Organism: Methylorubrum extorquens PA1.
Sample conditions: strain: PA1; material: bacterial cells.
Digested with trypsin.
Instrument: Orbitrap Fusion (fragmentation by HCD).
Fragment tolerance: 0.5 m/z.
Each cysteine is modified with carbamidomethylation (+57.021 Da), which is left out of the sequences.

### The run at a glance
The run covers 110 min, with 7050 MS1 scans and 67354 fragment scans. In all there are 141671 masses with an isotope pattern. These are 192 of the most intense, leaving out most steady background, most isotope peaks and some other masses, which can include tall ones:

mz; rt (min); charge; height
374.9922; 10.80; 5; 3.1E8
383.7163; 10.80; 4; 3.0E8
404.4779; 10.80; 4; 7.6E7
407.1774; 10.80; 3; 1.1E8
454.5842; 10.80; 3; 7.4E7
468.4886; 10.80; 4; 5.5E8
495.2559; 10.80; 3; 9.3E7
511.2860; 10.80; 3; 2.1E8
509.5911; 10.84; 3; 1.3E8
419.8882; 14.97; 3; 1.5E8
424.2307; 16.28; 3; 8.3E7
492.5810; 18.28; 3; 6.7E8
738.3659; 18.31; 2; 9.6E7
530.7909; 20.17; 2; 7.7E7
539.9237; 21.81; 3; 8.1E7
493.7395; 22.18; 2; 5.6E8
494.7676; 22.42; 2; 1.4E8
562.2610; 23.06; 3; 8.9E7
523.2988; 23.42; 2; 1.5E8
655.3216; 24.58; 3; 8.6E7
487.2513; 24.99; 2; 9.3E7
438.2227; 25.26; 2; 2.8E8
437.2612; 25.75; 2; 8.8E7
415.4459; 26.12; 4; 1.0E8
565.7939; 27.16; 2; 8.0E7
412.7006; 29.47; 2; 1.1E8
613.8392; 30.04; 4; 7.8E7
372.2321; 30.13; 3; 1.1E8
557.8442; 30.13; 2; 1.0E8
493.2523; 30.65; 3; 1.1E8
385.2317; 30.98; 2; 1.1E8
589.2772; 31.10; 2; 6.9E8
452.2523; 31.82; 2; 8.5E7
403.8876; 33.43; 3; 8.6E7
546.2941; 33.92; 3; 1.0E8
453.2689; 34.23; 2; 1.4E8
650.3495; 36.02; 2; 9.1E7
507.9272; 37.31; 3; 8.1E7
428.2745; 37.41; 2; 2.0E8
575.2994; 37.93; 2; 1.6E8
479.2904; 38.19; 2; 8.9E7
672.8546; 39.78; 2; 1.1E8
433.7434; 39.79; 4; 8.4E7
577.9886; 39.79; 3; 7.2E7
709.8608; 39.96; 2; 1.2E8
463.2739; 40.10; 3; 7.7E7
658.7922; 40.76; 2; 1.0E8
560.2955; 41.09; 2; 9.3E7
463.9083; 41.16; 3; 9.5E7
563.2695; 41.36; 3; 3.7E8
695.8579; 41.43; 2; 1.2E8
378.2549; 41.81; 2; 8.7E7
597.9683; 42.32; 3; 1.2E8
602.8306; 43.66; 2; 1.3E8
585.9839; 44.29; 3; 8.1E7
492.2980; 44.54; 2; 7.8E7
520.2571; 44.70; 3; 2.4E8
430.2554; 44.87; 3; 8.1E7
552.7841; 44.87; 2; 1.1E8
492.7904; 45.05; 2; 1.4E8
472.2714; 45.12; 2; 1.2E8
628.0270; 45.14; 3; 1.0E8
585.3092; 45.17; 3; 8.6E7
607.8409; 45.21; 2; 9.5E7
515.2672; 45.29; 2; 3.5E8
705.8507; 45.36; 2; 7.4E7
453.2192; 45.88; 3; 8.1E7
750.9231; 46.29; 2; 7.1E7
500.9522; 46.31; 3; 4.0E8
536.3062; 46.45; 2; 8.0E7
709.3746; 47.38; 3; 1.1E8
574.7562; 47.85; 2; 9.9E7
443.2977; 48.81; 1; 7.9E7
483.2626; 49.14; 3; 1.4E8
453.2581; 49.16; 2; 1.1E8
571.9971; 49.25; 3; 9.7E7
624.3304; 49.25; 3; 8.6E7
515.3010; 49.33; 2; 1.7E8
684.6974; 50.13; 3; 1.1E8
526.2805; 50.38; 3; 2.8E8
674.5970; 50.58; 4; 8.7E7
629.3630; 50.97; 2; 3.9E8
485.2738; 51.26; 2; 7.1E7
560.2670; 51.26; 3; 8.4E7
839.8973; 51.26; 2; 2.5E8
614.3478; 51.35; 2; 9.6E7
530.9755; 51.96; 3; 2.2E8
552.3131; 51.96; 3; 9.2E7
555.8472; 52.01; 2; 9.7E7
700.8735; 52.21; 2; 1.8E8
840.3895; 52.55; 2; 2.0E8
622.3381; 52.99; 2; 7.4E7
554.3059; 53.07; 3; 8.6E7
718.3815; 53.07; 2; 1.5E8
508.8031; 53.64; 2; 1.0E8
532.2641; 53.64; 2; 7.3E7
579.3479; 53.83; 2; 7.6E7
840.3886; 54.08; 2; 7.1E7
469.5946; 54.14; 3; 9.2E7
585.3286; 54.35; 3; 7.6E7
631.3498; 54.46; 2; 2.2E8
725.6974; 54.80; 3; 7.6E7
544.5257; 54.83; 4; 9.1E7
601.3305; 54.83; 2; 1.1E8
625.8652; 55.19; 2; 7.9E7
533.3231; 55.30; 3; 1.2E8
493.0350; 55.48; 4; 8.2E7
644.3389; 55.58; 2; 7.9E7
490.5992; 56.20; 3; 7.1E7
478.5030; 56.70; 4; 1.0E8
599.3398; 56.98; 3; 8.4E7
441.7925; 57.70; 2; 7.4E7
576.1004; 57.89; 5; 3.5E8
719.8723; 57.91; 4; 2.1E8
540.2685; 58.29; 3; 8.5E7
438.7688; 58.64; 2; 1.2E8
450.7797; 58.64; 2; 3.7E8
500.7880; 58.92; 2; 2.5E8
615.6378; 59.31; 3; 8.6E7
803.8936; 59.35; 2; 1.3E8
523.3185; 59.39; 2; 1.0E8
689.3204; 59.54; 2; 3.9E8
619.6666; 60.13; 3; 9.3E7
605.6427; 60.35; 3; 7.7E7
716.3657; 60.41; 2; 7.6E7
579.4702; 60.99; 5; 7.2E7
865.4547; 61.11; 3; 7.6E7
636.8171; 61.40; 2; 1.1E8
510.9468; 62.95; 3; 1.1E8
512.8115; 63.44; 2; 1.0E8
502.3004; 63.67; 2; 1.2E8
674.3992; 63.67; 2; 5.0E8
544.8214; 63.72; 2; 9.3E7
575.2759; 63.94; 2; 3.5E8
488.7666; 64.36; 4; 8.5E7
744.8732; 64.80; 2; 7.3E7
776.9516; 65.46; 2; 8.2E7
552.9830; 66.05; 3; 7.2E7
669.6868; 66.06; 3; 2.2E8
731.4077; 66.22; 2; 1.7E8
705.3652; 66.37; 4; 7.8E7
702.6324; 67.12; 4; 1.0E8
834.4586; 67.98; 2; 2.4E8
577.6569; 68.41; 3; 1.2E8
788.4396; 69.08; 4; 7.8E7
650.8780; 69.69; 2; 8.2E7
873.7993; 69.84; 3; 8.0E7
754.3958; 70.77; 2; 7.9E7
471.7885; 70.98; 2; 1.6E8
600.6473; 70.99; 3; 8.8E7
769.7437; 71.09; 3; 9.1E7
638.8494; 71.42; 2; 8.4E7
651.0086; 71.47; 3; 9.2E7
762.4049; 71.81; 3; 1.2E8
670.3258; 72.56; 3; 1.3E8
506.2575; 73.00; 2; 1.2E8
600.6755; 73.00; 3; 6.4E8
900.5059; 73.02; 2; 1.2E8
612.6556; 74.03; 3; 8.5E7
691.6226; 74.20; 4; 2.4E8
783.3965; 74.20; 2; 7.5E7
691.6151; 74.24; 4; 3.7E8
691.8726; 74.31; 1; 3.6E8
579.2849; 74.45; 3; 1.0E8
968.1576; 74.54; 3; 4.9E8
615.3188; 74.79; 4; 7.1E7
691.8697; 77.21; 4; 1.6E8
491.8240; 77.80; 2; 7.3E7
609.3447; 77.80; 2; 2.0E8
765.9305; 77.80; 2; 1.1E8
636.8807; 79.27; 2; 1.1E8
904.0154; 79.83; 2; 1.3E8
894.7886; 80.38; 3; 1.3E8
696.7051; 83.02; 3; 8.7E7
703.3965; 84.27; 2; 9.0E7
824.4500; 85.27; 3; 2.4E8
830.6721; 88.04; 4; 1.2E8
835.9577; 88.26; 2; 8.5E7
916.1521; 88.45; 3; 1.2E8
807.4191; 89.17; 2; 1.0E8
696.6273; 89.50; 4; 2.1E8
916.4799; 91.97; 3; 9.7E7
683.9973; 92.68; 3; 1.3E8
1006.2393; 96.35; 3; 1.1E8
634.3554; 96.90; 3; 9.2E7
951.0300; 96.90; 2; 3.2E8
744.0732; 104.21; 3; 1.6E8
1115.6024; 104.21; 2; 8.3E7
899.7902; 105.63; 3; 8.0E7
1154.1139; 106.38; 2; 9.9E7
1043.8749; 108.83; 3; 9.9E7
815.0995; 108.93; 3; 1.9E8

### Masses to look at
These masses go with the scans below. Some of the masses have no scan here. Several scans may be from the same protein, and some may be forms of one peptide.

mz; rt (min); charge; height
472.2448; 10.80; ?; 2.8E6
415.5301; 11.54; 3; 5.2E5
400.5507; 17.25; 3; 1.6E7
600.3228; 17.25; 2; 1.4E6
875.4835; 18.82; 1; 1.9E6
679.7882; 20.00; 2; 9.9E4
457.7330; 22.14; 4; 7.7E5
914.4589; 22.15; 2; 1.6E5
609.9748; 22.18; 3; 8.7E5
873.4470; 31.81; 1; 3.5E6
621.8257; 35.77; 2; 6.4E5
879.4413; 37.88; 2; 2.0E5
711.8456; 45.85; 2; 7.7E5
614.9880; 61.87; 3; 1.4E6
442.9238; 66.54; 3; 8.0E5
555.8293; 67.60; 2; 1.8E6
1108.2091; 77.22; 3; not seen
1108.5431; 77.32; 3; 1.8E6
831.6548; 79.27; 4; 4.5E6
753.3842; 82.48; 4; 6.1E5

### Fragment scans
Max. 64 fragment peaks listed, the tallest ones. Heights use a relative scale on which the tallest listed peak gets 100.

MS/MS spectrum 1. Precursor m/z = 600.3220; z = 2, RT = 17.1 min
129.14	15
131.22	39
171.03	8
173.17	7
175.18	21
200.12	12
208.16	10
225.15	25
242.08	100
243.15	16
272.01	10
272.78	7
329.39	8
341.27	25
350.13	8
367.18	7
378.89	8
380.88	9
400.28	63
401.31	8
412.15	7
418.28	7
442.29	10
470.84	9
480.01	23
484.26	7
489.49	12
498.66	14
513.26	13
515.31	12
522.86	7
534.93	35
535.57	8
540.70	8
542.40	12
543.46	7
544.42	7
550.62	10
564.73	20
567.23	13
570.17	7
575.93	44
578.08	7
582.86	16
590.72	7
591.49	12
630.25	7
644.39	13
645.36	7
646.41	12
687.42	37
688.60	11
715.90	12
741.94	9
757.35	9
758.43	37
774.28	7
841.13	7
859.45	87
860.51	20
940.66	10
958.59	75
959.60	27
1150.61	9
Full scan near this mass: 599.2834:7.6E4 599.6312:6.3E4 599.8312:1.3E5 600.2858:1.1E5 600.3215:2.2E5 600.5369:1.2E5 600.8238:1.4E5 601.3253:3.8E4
Ions assigned: y1 +R 175.18 | y3 +PK 400.28 | y4 +D 515.31 | y5 +D 630.25 | y6 +G 687.42 | y7 +A 758.43 | y8 +T 859.45 | y9 +V 958.59 | y9++ 480.01 | b2 +LQ 242.08 | b3 +V 341.27 | b4 +T 442.29 | b5 +A 513.26 | y10-H2O++ 534.93 | b2-NH3 225.15 | a6 542.40 | prec-H2O++ 591.49 | y3 isotope 401.31 | y6 isotope 688.60 | y8 isotope 860.51 | y9 isotope 959.60
Call: LQVTAGDDPKR
Confidence: 99%
Other contenders: none in contention
Source protein: DNA-directed RNA polymerase subunit alpha (rpoA, B7L0S5, Methylorubrum extorquens)

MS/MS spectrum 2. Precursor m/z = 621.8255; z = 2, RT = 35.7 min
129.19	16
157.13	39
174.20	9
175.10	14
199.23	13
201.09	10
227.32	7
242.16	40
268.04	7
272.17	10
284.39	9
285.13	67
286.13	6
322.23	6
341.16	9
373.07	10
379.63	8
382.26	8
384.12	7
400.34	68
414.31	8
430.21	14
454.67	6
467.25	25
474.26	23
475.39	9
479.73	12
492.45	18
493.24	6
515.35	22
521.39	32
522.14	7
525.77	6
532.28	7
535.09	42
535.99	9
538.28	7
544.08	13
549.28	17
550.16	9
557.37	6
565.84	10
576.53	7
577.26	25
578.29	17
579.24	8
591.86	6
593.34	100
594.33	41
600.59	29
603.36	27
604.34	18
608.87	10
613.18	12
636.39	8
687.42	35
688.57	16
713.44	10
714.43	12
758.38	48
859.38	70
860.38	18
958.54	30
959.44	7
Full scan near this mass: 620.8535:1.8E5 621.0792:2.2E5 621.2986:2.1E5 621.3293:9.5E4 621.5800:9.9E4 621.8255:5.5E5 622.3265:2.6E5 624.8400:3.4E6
Compared with scan 1, the neutral mass is about 43.01 Da heavier. Recurring here: scan 1's y1, y3, y4, y6, y7, y8, y9 and y9++. Shifted by that mass: scan 1's b2 to 285.13, b3 to 384.12.
Ions assigned: y1 +R 175.10 | y3 +PK 400.34 | y4 +D 515.35 | y6 +GD 687.42 | y7 +A 758.38 | y7++ 379.63 | y8 +T 859.38 | y8++ 430.21 | y9 +V 958.54 | y9++ 479.73 | y10++ +Q 544.08 | b1 +(carb)-L 157.13 | b2 +Q 285.13 | b3 +V 384.12 | y3-H2O 382.26 | b2-NH3 268.04 | b4-H2O 467.25 | b5-H2O 538.28 | a1 129.19 | b10++ or y10-H2O++ 535.09 | y6 isotope 688.57 | y8 isotope 860.38 | y9 isotope 959.44
Call: (carb)-LQVTAGDDPKR
Confidence: 85%
Other contenders: something unlisted (prob. 15%)
Source protein: DNA-directed RNA polymerase subunit alpha (rpoA, B7L0S5, Methylorubrum extorquens)

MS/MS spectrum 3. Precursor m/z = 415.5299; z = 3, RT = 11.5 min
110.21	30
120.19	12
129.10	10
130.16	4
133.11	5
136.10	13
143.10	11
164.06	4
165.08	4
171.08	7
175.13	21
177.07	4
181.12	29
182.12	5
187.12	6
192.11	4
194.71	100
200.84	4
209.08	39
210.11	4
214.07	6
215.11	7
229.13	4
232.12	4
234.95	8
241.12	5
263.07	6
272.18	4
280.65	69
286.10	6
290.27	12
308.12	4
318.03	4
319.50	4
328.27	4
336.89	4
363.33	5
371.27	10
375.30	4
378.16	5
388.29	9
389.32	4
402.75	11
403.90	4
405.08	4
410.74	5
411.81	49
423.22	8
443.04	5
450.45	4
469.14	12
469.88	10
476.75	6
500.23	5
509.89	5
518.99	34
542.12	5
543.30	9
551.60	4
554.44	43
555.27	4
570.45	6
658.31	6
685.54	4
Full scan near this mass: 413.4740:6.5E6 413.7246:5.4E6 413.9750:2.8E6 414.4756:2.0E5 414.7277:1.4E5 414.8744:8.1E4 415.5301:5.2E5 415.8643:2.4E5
Ions assigned: y1 +R 175.13 | y3 +GR 388.29 | y3++ 194.71 | y5++ +GD 280.65 | y7++ +FD 411.81 | y8++ +D 469.14 | y9++ +V 518.99 | y10++ +A 554.44 | b2 +HA 209.08 | b3 +V 308.12 | b4 +D 423.22 | y3-NH3 371.27 | y5-NH3 543.30 | y7-H2O++ 402.75 | b3-H2O 290.27 | a2 181.12 | immonium H 110.21 | immonium F 120.19
Call: HAVDFDGDGRR
Confidence: 99%
Other contenders: none in contention
Source protein: Lytic murein transglycosylase (KEC54_16970, A0AAX3WBG3, Methylorubrum extorquens)

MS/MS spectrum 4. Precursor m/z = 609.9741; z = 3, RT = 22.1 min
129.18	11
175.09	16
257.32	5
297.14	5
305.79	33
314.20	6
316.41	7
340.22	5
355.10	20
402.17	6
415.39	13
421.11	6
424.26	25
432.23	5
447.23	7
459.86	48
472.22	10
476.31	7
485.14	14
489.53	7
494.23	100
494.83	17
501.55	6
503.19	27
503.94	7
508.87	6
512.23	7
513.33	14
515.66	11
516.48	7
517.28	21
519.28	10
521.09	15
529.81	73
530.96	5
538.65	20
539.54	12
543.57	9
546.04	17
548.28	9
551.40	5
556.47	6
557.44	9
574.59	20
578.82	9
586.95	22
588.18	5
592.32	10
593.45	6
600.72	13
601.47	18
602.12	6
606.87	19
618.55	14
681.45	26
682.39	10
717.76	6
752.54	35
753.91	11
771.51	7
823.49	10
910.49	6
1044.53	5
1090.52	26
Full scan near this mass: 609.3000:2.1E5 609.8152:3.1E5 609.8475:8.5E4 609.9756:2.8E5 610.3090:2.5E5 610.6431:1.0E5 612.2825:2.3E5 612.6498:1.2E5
Ions assigned: y1 +R 175.09 | y4 +PLQ 513.33 | y4++ 257.32 | y5++ +P 305.79 | y6 +A 681.45 | y7 +A 752.54 | y8 +A 823.49 | y9 +S 910.49 | b4 447.23 | b6++ +PS 316.41 | b8++ +TD 424.26 | b9++ +A 459.86 | b10++ +S 503.19 | b11++ +A 538.65 | b12++ +A 574.59 | y5-H2O 592.32 | b10-H2O++ 494.23 | b11-H2O++ 529.81 | y6 isotope 682.39
Call: HTHAPSTDASAAAPPLQR
Confidence: 99%
Other contenders: none in contention
Source protein: Hsp20/alpha crystallin family protein (KEC54_19230, A0A1P8QR97, Methylorubrum extorquens)

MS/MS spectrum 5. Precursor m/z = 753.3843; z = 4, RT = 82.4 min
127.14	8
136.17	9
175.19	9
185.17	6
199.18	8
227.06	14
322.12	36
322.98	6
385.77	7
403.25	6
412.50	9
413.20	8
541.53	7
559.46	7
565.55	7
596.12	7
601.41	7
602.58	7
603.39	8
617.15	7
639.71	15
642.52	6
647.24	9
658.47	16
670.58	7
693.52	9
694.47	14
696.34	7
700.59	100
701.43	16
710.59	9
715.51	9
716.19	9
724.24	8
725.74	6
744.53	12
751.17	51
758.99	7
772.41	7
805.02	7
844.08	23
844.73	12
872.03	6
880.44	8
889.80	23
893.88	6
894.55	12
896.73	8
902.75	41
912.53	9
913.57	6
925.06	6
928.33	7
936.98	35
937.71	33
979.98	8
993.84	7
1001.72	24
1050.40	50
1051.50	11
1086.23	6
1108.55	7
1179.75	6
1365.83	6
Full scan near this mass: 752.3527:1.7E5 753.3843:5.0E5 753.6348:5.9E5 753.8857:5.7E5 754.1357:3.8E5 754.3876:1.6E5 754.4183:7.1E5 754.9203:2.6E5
Ions assigned: y1 +R 175.19 | y2 +F 322.12 | y10++ 601.41 | y12++ +DL 715.51 | y13++ +A 751.17 | y14++ +W 844.08 | y17++ +EGE 1001.72 | y18++ +P 1050.40 | y18+++ 700.59 | y19+++ +A 724.24 | b7 744.53 | b9 +PA 912.53 | y6-NH3 772.41 | b2-H2O 185.17 | b9-H2O 894.55 | b17-H2O++ 896.73 | y16++ or y25+++ 936.98 | b9 isotope 913.57
Call: AMLKENGPAPEGEWADLAVLEPVRDFR
Confidence: 90%
Other contenders: none in contention
Source protein: Iron-sulfur cluster assembly scaffold protein (BK022_22255, A0A1S1NWB3, Methylorubrum extorquens)

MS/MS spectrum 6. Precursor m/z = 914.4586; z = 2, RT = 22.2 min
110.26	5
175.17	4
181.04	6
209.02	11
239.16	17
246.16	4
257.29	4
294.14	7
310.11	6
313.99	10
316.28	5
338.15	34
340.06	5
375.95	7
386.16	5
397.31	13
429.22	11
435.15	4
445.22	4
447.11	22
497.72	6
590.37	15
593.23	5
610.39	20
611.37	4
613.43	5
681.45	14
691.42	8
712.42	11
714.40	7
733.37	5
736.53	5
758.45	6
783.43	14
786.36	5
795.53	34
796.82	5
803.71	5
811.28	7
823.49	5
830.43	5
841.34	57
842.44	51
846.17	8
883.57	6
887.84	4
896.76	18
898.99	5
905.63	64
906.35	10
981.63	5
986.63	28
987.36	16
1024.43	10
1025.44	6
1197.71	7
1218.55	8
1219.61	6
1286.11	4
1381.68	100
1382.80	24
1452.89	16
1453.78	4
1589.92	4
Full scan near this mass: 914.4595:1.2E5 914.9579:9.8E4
The same neutral mass as scan 4, in a different charge state and at about the same time. Shared peaks include scan 4's b4, y1, y6 and y8.
Ions assigned: y1 +R 175.17 | y5 610.39 | y6 +A 681.45 | y8 +AA 823.49 | y10 +AS 981.63 | y12 +TD 1197.71 | y14 +PS 1381.68 | y14++ 691.42 | y15 +A 1452.89 | y16 +H 1589.92 | y16++ 795.53 | y17++ +T 846.17 | b2 +HT 239.16 | b4 +HA 447.11 | b13 1218.55 | y12-H2O++ 590.37 | b4-H2O 429.22 | b6-H2O 613.43 | b7-H2O 714.40 | b10-H2O 987.36 | prec-H2O++ 905.63 | prec-NH3++ 906.35 | y5 isotope 611.37 | b13 isotope 1219.61 | y14 isotope 1382.80 | y15 isotope 1453.78
Call: HTHAPSTDASAAAPPLQR
Confidence: 99%
Other contenders: none in contention
Source protein: Hsp20/alpha crystallin family protein (KEC54_19230, A0A1P8QR97, Methylorubrum extorquens)

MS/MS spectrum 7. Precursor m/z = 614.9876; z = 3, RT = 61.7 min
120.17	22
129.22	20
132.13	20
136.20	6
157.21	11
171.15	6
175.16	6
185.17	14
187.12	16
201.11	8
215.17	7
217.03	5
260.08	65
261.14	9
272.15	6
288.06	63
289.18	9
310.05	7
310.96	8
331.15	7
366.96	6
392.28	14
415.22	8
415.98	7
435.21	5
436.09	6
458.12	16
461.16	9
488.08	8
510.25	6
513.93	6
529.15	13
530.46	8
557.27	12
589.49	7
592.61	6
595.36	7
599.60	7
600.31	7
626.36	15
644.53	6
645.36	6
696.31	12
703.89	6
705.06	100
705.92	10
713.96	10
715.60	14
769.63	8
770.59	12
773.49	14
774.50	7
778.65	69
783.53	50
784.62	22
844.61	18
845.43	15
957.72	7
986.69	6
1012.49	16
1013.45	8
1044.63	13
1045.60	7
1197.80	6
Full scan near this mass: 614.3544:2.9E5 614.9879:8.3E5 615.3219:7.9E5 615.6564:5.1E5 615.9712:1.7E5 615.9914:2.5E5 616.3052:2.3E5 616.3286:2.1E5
Ions assigned: y1 +R 175.16 | y3++ +LI 201.11 | y4 +G 458.12 | y5 +V 557.27 | y7 +PE 783.53 | y7++ 392.28 | y9 +ND 1012.49 | y13++ 705.06 | b3 +TWF 435.21 | a2 260.08 | b2 or y2 288.06 | y13-NH3++ or y13-H2O++ 696.31 | y14++ or b14++ 778.65 | y7 isotope 784.62 | y9 isotope 1013.45
Call: TWFPNGKNDPEVGLIR
Confidence: 99%
Other contenders: none in contention
Source protein: Putative general stress protein (BK022_09425, A0A1S1PA54, Methylorubrum extorquens)

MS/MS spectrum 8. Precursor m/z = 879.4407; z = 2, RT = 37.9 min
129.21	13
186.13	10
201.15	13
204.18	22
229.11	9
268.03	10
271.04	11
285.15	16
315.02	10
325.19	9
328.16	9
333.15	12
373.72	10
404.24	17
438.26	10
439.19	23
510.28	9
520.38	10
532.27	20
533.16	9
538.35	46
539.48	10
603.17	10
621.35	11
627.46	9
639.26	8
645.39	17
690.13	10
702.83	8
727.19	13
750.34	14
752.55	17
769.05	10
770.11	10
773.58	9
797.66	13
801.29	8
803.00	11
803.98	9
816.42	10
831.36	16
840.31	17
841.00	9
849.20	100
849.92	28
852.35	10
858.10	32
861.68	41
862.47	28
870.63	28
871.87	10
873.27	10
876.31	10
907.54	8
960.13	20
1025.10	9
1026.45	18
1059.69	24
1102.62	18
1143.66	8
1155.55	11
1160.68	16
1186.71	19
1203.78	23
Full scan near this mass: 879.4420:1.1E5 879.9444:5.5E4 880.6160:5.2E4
Ions assigned: no ion series assigned
Call: no peptide assigned

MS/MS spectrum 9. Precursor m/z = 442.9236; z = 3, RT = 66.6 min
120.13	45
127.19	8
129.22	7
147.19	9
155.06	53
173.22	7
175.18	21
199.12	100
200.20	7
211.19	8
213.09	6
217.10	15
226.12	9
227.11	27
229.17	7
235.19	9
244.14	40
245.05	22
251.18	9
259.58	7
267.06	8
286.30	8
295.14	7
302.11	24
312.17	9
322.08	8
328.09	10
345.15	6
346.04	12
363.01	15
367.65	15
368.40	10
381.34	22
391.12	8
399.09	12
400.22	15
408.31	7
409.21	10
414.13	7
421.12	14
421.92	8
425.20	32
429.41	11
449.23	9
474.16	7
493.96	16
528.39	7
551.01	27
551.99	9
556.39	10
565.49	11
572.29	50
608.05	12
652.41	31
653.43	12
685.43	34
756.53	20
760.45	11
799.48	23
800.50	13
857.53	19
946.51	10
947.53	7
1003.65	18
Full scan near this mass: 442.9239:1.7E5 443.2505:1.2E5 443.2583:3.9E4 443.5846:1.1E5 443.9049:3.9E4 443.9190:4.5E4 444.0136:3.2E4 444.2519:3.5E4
Ions assigned: y1 +K 147.19 | y2 +P 244.14 | y5 +AIH 565.49 | y6 +S 652.41 | y7 +F 799.48 | y7++ 400.22 | y9 +GF 1003.65 | y10++ +P 551.01 | b2 +LL 227.11 | b5 +PGF 528.39 | y1-H2O 129.22 | y2-H2O 226.12 | b8-H2O++ 408.31 | a2 199.12 | y3 or b4 381.34 | y8 or b9 946.51 | immonium F 120.13 | y6 isotope 653.43 | y7 isotope 800.50
Call: LLPGFFSAIHPK
Confidence: 99%
Other contenders: none in contention
Source protein: Amino acid transporter (BK022_16425, A0A1S1P7C6, Methylorubrum extorquens)

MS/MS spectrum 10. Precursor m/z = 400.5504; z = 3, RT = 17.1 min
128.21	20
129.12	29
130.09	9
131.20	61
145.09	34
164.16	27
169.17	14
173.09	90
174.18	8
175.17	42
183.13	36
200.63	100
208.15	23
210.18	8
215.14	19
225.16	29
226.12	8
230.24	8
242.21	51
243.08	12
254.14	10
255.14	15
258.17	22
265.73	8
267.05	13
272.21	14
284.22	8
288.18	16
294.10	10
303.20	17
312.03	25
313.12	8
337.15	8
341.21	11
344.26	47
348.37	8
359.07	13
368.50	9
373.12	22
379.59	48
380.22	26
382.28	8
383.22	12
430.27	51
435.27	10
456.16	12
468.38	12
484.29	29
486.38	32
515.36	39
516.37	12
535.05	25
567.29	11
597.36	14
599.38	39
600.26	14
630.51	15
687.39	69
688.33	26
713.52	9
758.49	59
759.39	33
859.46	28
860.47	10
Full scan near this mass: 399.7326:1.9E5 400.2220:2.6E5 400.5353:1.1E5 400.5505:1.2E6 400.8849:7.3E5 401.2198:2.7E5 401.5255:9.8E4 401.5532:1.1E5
Same neutral mass as scan 1, in a different charge state and at about the same time. Shared peaks include that scan's b2, b3, y1, y4, y5, y6, y7 and y8.
Ions assigned: y1 +R 175.17 | y2 +K 303.20 | y4 +DP 515.36 | y4++ 258.17 | y5 +D 630.51 | y6 +G 687.39 | y6++ 344.26 | y7 +A 758.49 | y7++ 379.59 | y8 +T 859.46 | y8++ 430.27 | b2 +LQ 242.21 | b3 +V 341.21 | y3-H2O 382.28 | b2-NH3 225.16 | y4 isotope 516.37 | y6 isotope 688.33 | y7 isotope 759.39 | y8 isotope 860.47
Call: LQVTAGDDPKR
Confidence: 99%
Other contenders: none in contention
Source protein: DNA-directed RNA polymerase subunit alpha (rpoA, B7L0S5, Methylorubrum extorquens)

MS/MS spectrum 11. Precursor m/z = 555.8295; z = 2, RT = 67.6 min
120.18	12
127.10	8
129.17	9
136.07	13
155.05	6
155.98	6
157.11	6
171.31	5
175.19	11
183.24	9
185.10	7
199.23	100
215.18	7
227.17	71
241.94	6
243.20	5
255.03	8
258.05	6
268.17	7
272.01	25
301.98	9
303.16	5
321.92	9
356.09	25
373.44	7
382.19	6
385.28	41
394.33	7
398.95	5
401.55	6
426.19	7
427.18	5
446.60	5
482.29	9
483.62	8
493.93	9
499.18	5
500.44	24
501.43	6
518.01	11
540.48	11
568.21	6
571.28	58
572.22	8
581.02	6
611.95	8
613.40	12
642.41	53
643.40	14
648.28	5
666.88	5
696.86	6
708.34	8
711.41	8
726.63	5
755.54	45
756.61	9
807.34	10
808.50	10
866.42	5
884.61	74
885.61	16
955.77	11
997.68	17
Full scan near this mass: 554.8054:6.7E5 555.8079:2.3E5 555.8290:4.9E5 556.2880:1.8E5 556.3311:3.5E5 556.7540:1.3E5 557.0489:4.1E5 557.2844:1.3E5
Ions assigned: y1 +R 175.19 | y2 +P 272.01 | y3 +I 385.28 | y4 +D 500.44 | y5 +A 571.28 | y6 +A 642.41 | y6++ 321.92 | y7 +L 755.54 | y8 +E 884.61 | y9 +L 997.68 | b2 +IL 227.17 | b3 +E 356.09 | b5 +LA 540.48 | b7 +AD 726.63 | y1-H2O 157.11 | y4-H2O 482.29 | y8-H2O 866.42 | b7-H2O 708.34 | a2 199.23 | y4 isotope 501.43 | y5 isotope 572.22 | y6 isotope 643.40 | y7 isotope 756.61 | y8 isotope 885.61
Call: ILELAADIPR
Confidence: 99%
Other contenders: none in contention
Source protein: Iron-sulfur cluster assembly scaffold protein (BK022_22255, A0A1S1NWB3, Methylorubrum extorquens)

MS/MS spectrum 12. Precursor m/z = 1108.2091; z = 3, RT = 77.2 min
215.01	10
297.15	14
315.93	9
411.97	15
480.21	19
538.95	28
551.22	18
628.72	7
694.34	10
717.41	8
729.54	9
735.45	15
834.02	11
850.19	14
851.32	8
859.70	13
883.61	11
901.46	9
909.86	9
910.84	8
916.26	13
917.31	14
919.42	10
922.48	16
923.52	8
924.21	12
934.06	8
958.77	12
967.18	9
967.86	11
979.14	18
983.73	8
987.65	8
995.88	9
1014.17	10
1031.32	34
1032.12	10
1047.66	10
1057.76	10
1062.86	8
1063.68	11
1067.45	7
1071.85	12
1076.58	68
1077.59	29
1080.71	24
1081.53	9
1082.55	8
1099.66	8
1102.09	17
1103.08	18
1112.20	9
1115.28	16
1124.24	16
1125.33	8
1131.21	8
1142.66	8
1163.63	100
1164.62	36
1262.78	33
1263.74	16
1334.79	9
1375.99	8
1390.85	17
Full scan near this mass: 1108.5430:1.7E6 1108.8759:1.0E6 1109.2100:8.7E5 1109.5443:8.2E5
Ions assigned: y4 480.21 | y5 +A 551.22 | y7 +AL 735.45 | y10 +PED 1076.58 | y10++ 538.95 | y11 +S 1163.63 | y12 +V 1262.78 | b8 901.46 | b10 +KL 1142.66 | b15++ 859.70 | b16++ +T 909.86 | b17++ +N 967.18 | b18++ +G 995.88 | b19++ +A 1031.32 | b20++ +V 1080.71 | b21++ +S 1124.24 | y7-H2O 717.41 | b3-H2O 297.15 | b21-H2O++ 1115.28 | y14 or y26++ 1390.85 | y10 isotope 1077.59 | y11 isotope 1164.62 | y12 isotope 1263.74
Call: EGQDLDKDKLTMTLETNGAVSPEDALAYAAR
Confidence: 99%
Other contenders: none in contention
Source protein: a variant or close relative of DNA-directed RNA polymerase subunit alpha (rpoA, B7L0S5, Methylorubrum extorquens)

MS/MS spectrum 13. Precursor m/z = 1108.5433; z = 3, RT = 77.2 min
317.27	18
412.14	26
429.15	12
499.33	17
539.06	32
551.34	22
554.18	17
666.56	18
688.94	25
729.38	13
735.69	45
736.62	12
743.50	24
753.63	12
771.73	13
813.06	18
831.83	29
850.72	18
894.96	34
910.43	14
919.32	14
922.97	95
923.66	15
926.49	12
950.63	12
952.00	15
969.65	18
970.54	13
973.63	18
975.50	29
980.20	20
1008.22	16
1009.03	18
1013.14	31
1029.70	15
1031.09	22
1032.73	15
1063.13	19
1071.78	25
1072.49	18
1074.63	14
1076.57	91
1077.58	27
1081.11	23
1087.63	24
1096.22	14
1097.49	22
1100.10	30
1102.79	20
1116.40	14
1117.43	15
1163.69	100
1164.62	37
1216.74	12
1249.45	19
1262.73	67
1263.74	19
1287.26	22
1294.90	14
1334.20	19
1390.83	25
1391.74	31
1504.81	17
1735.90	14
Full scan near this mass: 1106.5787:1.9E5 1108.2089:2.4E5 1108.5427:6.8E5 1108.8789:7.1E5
Ions assigned: y3 +AAR 317.27 | y5 +AY 551.34 | y7 +AL 735.69 | y10 +PED 1076.57 | y10++ 539.06 | y11 +S 1163.69 | y12 +V 1262.73 | y14 +GA 1390.83 | b9 1029.70 | b16++ 910.43 | b19++ +NGA 1031.09 | b24++ 1294.90 | b4-H2O 412.14 | b20-H2O++ 1071.78 | b15-H2O++ or y8 850.72 | y15 or y28++ 1504.81 | y7 isotope 736.62 | y10 isotope 1077.58 | y11 isotope 1164.62 | y12 isotope 1263.74
Call: EGQDLDKDKLTMTLETNGAVSPEDALAYAAR isolated at M+1
Confidence: 65%
Other contenders: EGQDLDKDKLTMTLETN(deam)GAVSPEDALAYAAR (prob. 15%); something unlisted (prob. 20%)
A deamidated peptide is hard to tell from a heavier isotope of the unmodified one.
Source protein: a variant or close relative of DNA-directed RNA polymerase subunit alpha (rpoA, B7L0S5, Methylorubrum extorquens), if the peptide is right

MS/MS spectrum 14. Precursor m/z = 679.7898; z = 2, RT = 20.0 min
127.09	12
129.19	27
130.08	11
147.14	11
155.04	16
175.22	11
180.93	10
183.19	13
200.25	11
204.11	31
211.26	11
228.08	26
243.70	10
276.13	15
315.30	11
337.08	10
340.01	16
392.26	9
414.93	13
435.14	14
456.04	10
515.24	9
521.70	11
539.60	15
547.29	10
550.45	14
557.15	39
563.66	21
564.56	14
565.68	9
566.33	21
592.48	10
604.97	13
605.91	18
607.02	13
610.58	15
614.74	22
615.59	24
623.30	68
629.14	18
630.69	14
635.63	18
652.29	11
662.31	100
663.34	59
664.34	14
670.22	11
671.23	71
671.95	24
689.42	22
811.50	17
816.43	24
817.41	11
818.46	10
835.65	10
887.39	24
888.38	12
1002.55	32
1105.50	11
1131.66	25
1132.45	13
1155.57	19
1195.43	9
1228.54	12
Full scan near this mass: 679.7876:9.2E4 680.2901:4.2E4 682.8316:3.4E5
Ions assigned: no ion series assigned
Call: unidentified

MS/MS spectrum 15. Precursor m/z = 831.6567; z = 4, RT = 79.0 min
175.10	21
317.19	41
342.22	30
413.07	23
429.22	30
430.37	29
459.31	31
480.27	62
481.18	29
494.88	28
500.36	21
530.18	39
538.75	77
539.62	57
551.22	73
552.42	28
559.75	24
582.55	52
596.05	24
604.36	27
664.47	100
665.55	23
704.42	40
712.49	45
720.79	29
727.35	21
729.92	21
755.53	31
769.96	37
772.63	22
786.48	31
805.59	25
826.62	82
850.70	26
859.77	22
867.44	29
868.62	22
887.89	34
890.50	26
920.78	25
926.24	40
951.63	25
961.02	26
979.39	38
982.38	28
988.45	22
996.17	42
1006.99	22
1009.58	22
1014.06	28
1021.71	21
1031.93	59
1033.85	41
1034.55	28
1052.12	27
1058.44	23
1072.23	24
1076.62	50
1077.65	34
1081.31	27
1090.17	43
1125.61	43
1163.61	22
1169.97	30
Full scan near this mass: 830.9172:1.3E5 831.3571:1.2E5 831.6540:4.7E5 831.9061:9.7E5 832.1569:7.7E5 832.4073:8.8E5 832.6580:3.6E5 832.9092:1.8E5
Against scan 12, this peptide measures about 0.99 Da heavier. Recurring here: scan 12's b18++, y4, y5, y10, y10++ and y11.
Ions assigned: y1 +R 175.10 | y3 +AA 317.19 | y4 +Y 480.27 | y5 +A 551.22 | y6 +L 664.47 | y9 +EDA 979.39 | y10 +P 1076.62 | y10++ 538.75 | y11 +S 1163.61 | y11++ 582.55 | b7 786.48 | b18++ 996.17 | b19++ +A 1031.93 | b20++ +V 1081.31 | y10-H2O 1058.44 | b4-NH3 413.07 | b20-H2O++ 1072.23 | b15-H2O++ or y8 850.70 | y5 isotope 552.42 | y6 isotope 665.55 | y10 isotope 1077.65
Call: EGQDLDKDKLTMTLETN(deam)GAVSPEDALAYAAR
Confidence: 60%
Other contenders: EGQ(deam)DLDKDKLTMTLETNGAVSPEDALAYAAR (prob. 5%); something unlisted (prob. 35%)
Localization is not certain.
Source protein: a variant or close relative of DNA-directed RNA polymerase subunit alpha (rpoA, B7L0S5, Methylorubrum extorquens), if the peptide is right

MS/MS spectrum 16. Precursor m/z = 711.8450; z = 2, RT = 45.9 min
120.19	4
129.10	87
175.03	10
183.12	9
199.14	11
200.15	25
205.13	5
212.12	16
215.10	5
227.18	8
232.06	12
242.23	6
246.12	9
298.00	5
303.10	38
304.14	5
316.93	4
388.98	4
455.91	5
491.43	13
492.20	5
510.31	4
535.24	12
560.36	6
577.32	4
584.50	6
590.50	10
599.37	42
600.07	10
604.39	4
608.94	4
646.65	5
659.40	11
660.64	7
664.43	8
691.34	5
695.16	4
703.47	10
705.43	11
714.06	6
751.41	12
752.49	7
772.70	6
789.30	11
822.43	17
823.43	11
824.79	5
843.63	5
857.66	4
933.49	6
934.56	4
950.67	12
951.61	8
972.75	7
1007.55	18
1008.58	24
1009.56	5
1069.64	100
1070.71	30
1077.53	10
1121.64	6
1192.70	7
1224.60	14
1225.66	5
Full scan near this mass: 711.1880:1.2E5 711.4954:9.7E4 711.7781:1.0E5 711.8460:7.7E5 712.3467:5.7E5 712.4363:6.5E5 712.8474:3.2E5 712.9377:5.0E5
Ions assigned: y1 +R 175.03 | y2 +A 246.12 | y5 +SLM 577.32 | y6 +S 664.43 | y7 +S 751.41 | y8 +A 822.43 | y9 +Q 950.67 | y10 +G 1007.55 | b2 +AC 232.06 | b3 +A 303.10 | y5-NH3 560.36 | b2-NH3 215.10 | y8 isotope 823.43 | y9 isotope 951.61
Call: ACALGQASSSLMAR
Confidence: 99%
Other contenders: none in contention
Source protein: Iron-sulfur cluster assembly scaffold protein (BK022_22255, A0A1S1NWB3, Methylorubrum extorquens)

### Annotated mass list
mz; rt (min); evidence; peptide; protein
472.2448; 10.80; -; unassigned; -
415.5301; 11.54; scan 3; HAVDFDGDGRR; Lytic murein transglycosylase (A0AAX3WBG3)
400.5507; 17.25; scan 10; LQVTAGDDPKR; rpoA
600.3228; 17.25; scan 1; LQVTAGDDPKR; rpoA
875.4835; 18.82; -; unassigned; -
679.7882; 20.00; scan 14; unassigned; -
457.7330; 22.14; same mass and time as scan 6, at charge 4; HTHAPSTDASAAAPPLQR; Hsp20/alpha crystallin family protein (A0A1P8QR97)
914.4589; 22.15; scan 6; HTHAPSTDASAAAPPLQR; Hsp20/alpha crystallin family protein (A0A1P8QR97)
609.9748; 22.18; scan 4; HTHAPSTDASAAAPPLQR; Hsp20/alpha crystallin family protein (A0A1P8QR97)
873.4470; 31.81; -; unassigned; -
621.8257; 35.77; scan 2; (carb)-LQVTAGDDPKR; rpoA
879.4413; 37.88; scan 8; unassigned; -
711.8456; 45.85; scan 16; ACALGQASSSLMAR; Iron-sulfur cluster assembly scaffold protein (A0A1S1NWB3)
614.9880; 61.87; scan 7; TWFPNGKNDPEVGLIR; Putative general stress protein (A0A1S1PA54)
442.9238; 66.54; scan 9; LLPGFFSAIHPK; Amino acid transporter (A0A1S1P7C6)
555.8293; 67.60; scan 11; ILELAADIPR; Iron-sulfur cluster assembly scaffold protein (A0A1S1NWB3)
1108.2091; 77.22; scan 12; EGQDLDKDKLTMTLETNGAVSPEDALAYAAR; a variant or close relative of rpoA
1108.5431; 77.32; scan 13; EGQDLDKDKLTMTLETNGAVSPEDALAYAAR isolated at M+1 (uncertain); a variant or close relative of rpoA, if the peptide is right
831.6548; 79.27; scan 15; EGQDLDKDKLTMTLETN(deam)GAVSPEDALAYAAR (uncertain); a variant or close relative of rpoA, if the peptide is right
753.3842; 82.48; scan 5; AMLKENGPAPEGEWADLAVLEPVRDFR; Iron-sulfur cluster assembly scaffold protein (A0A1S1NWB3)

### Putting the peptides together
- Scans 1, 2, 10 and 12: 2 peptides of DNA-directed RNA polymerase subunit alpha (rpoA, B7L0S5, Methylorubrum extorquens) or of its close relatives. Scans 13 and 15 may belong here too.
- Scans 5, 11 and 16: 3 peptides of Iron-sulfur cluster assembly scaffold protein (BK022_22255, A0A1S1NWB3, Methylorubrum extorquens). These scans cover residues 10-19, 63-76 and 95-121 of its 157 residues.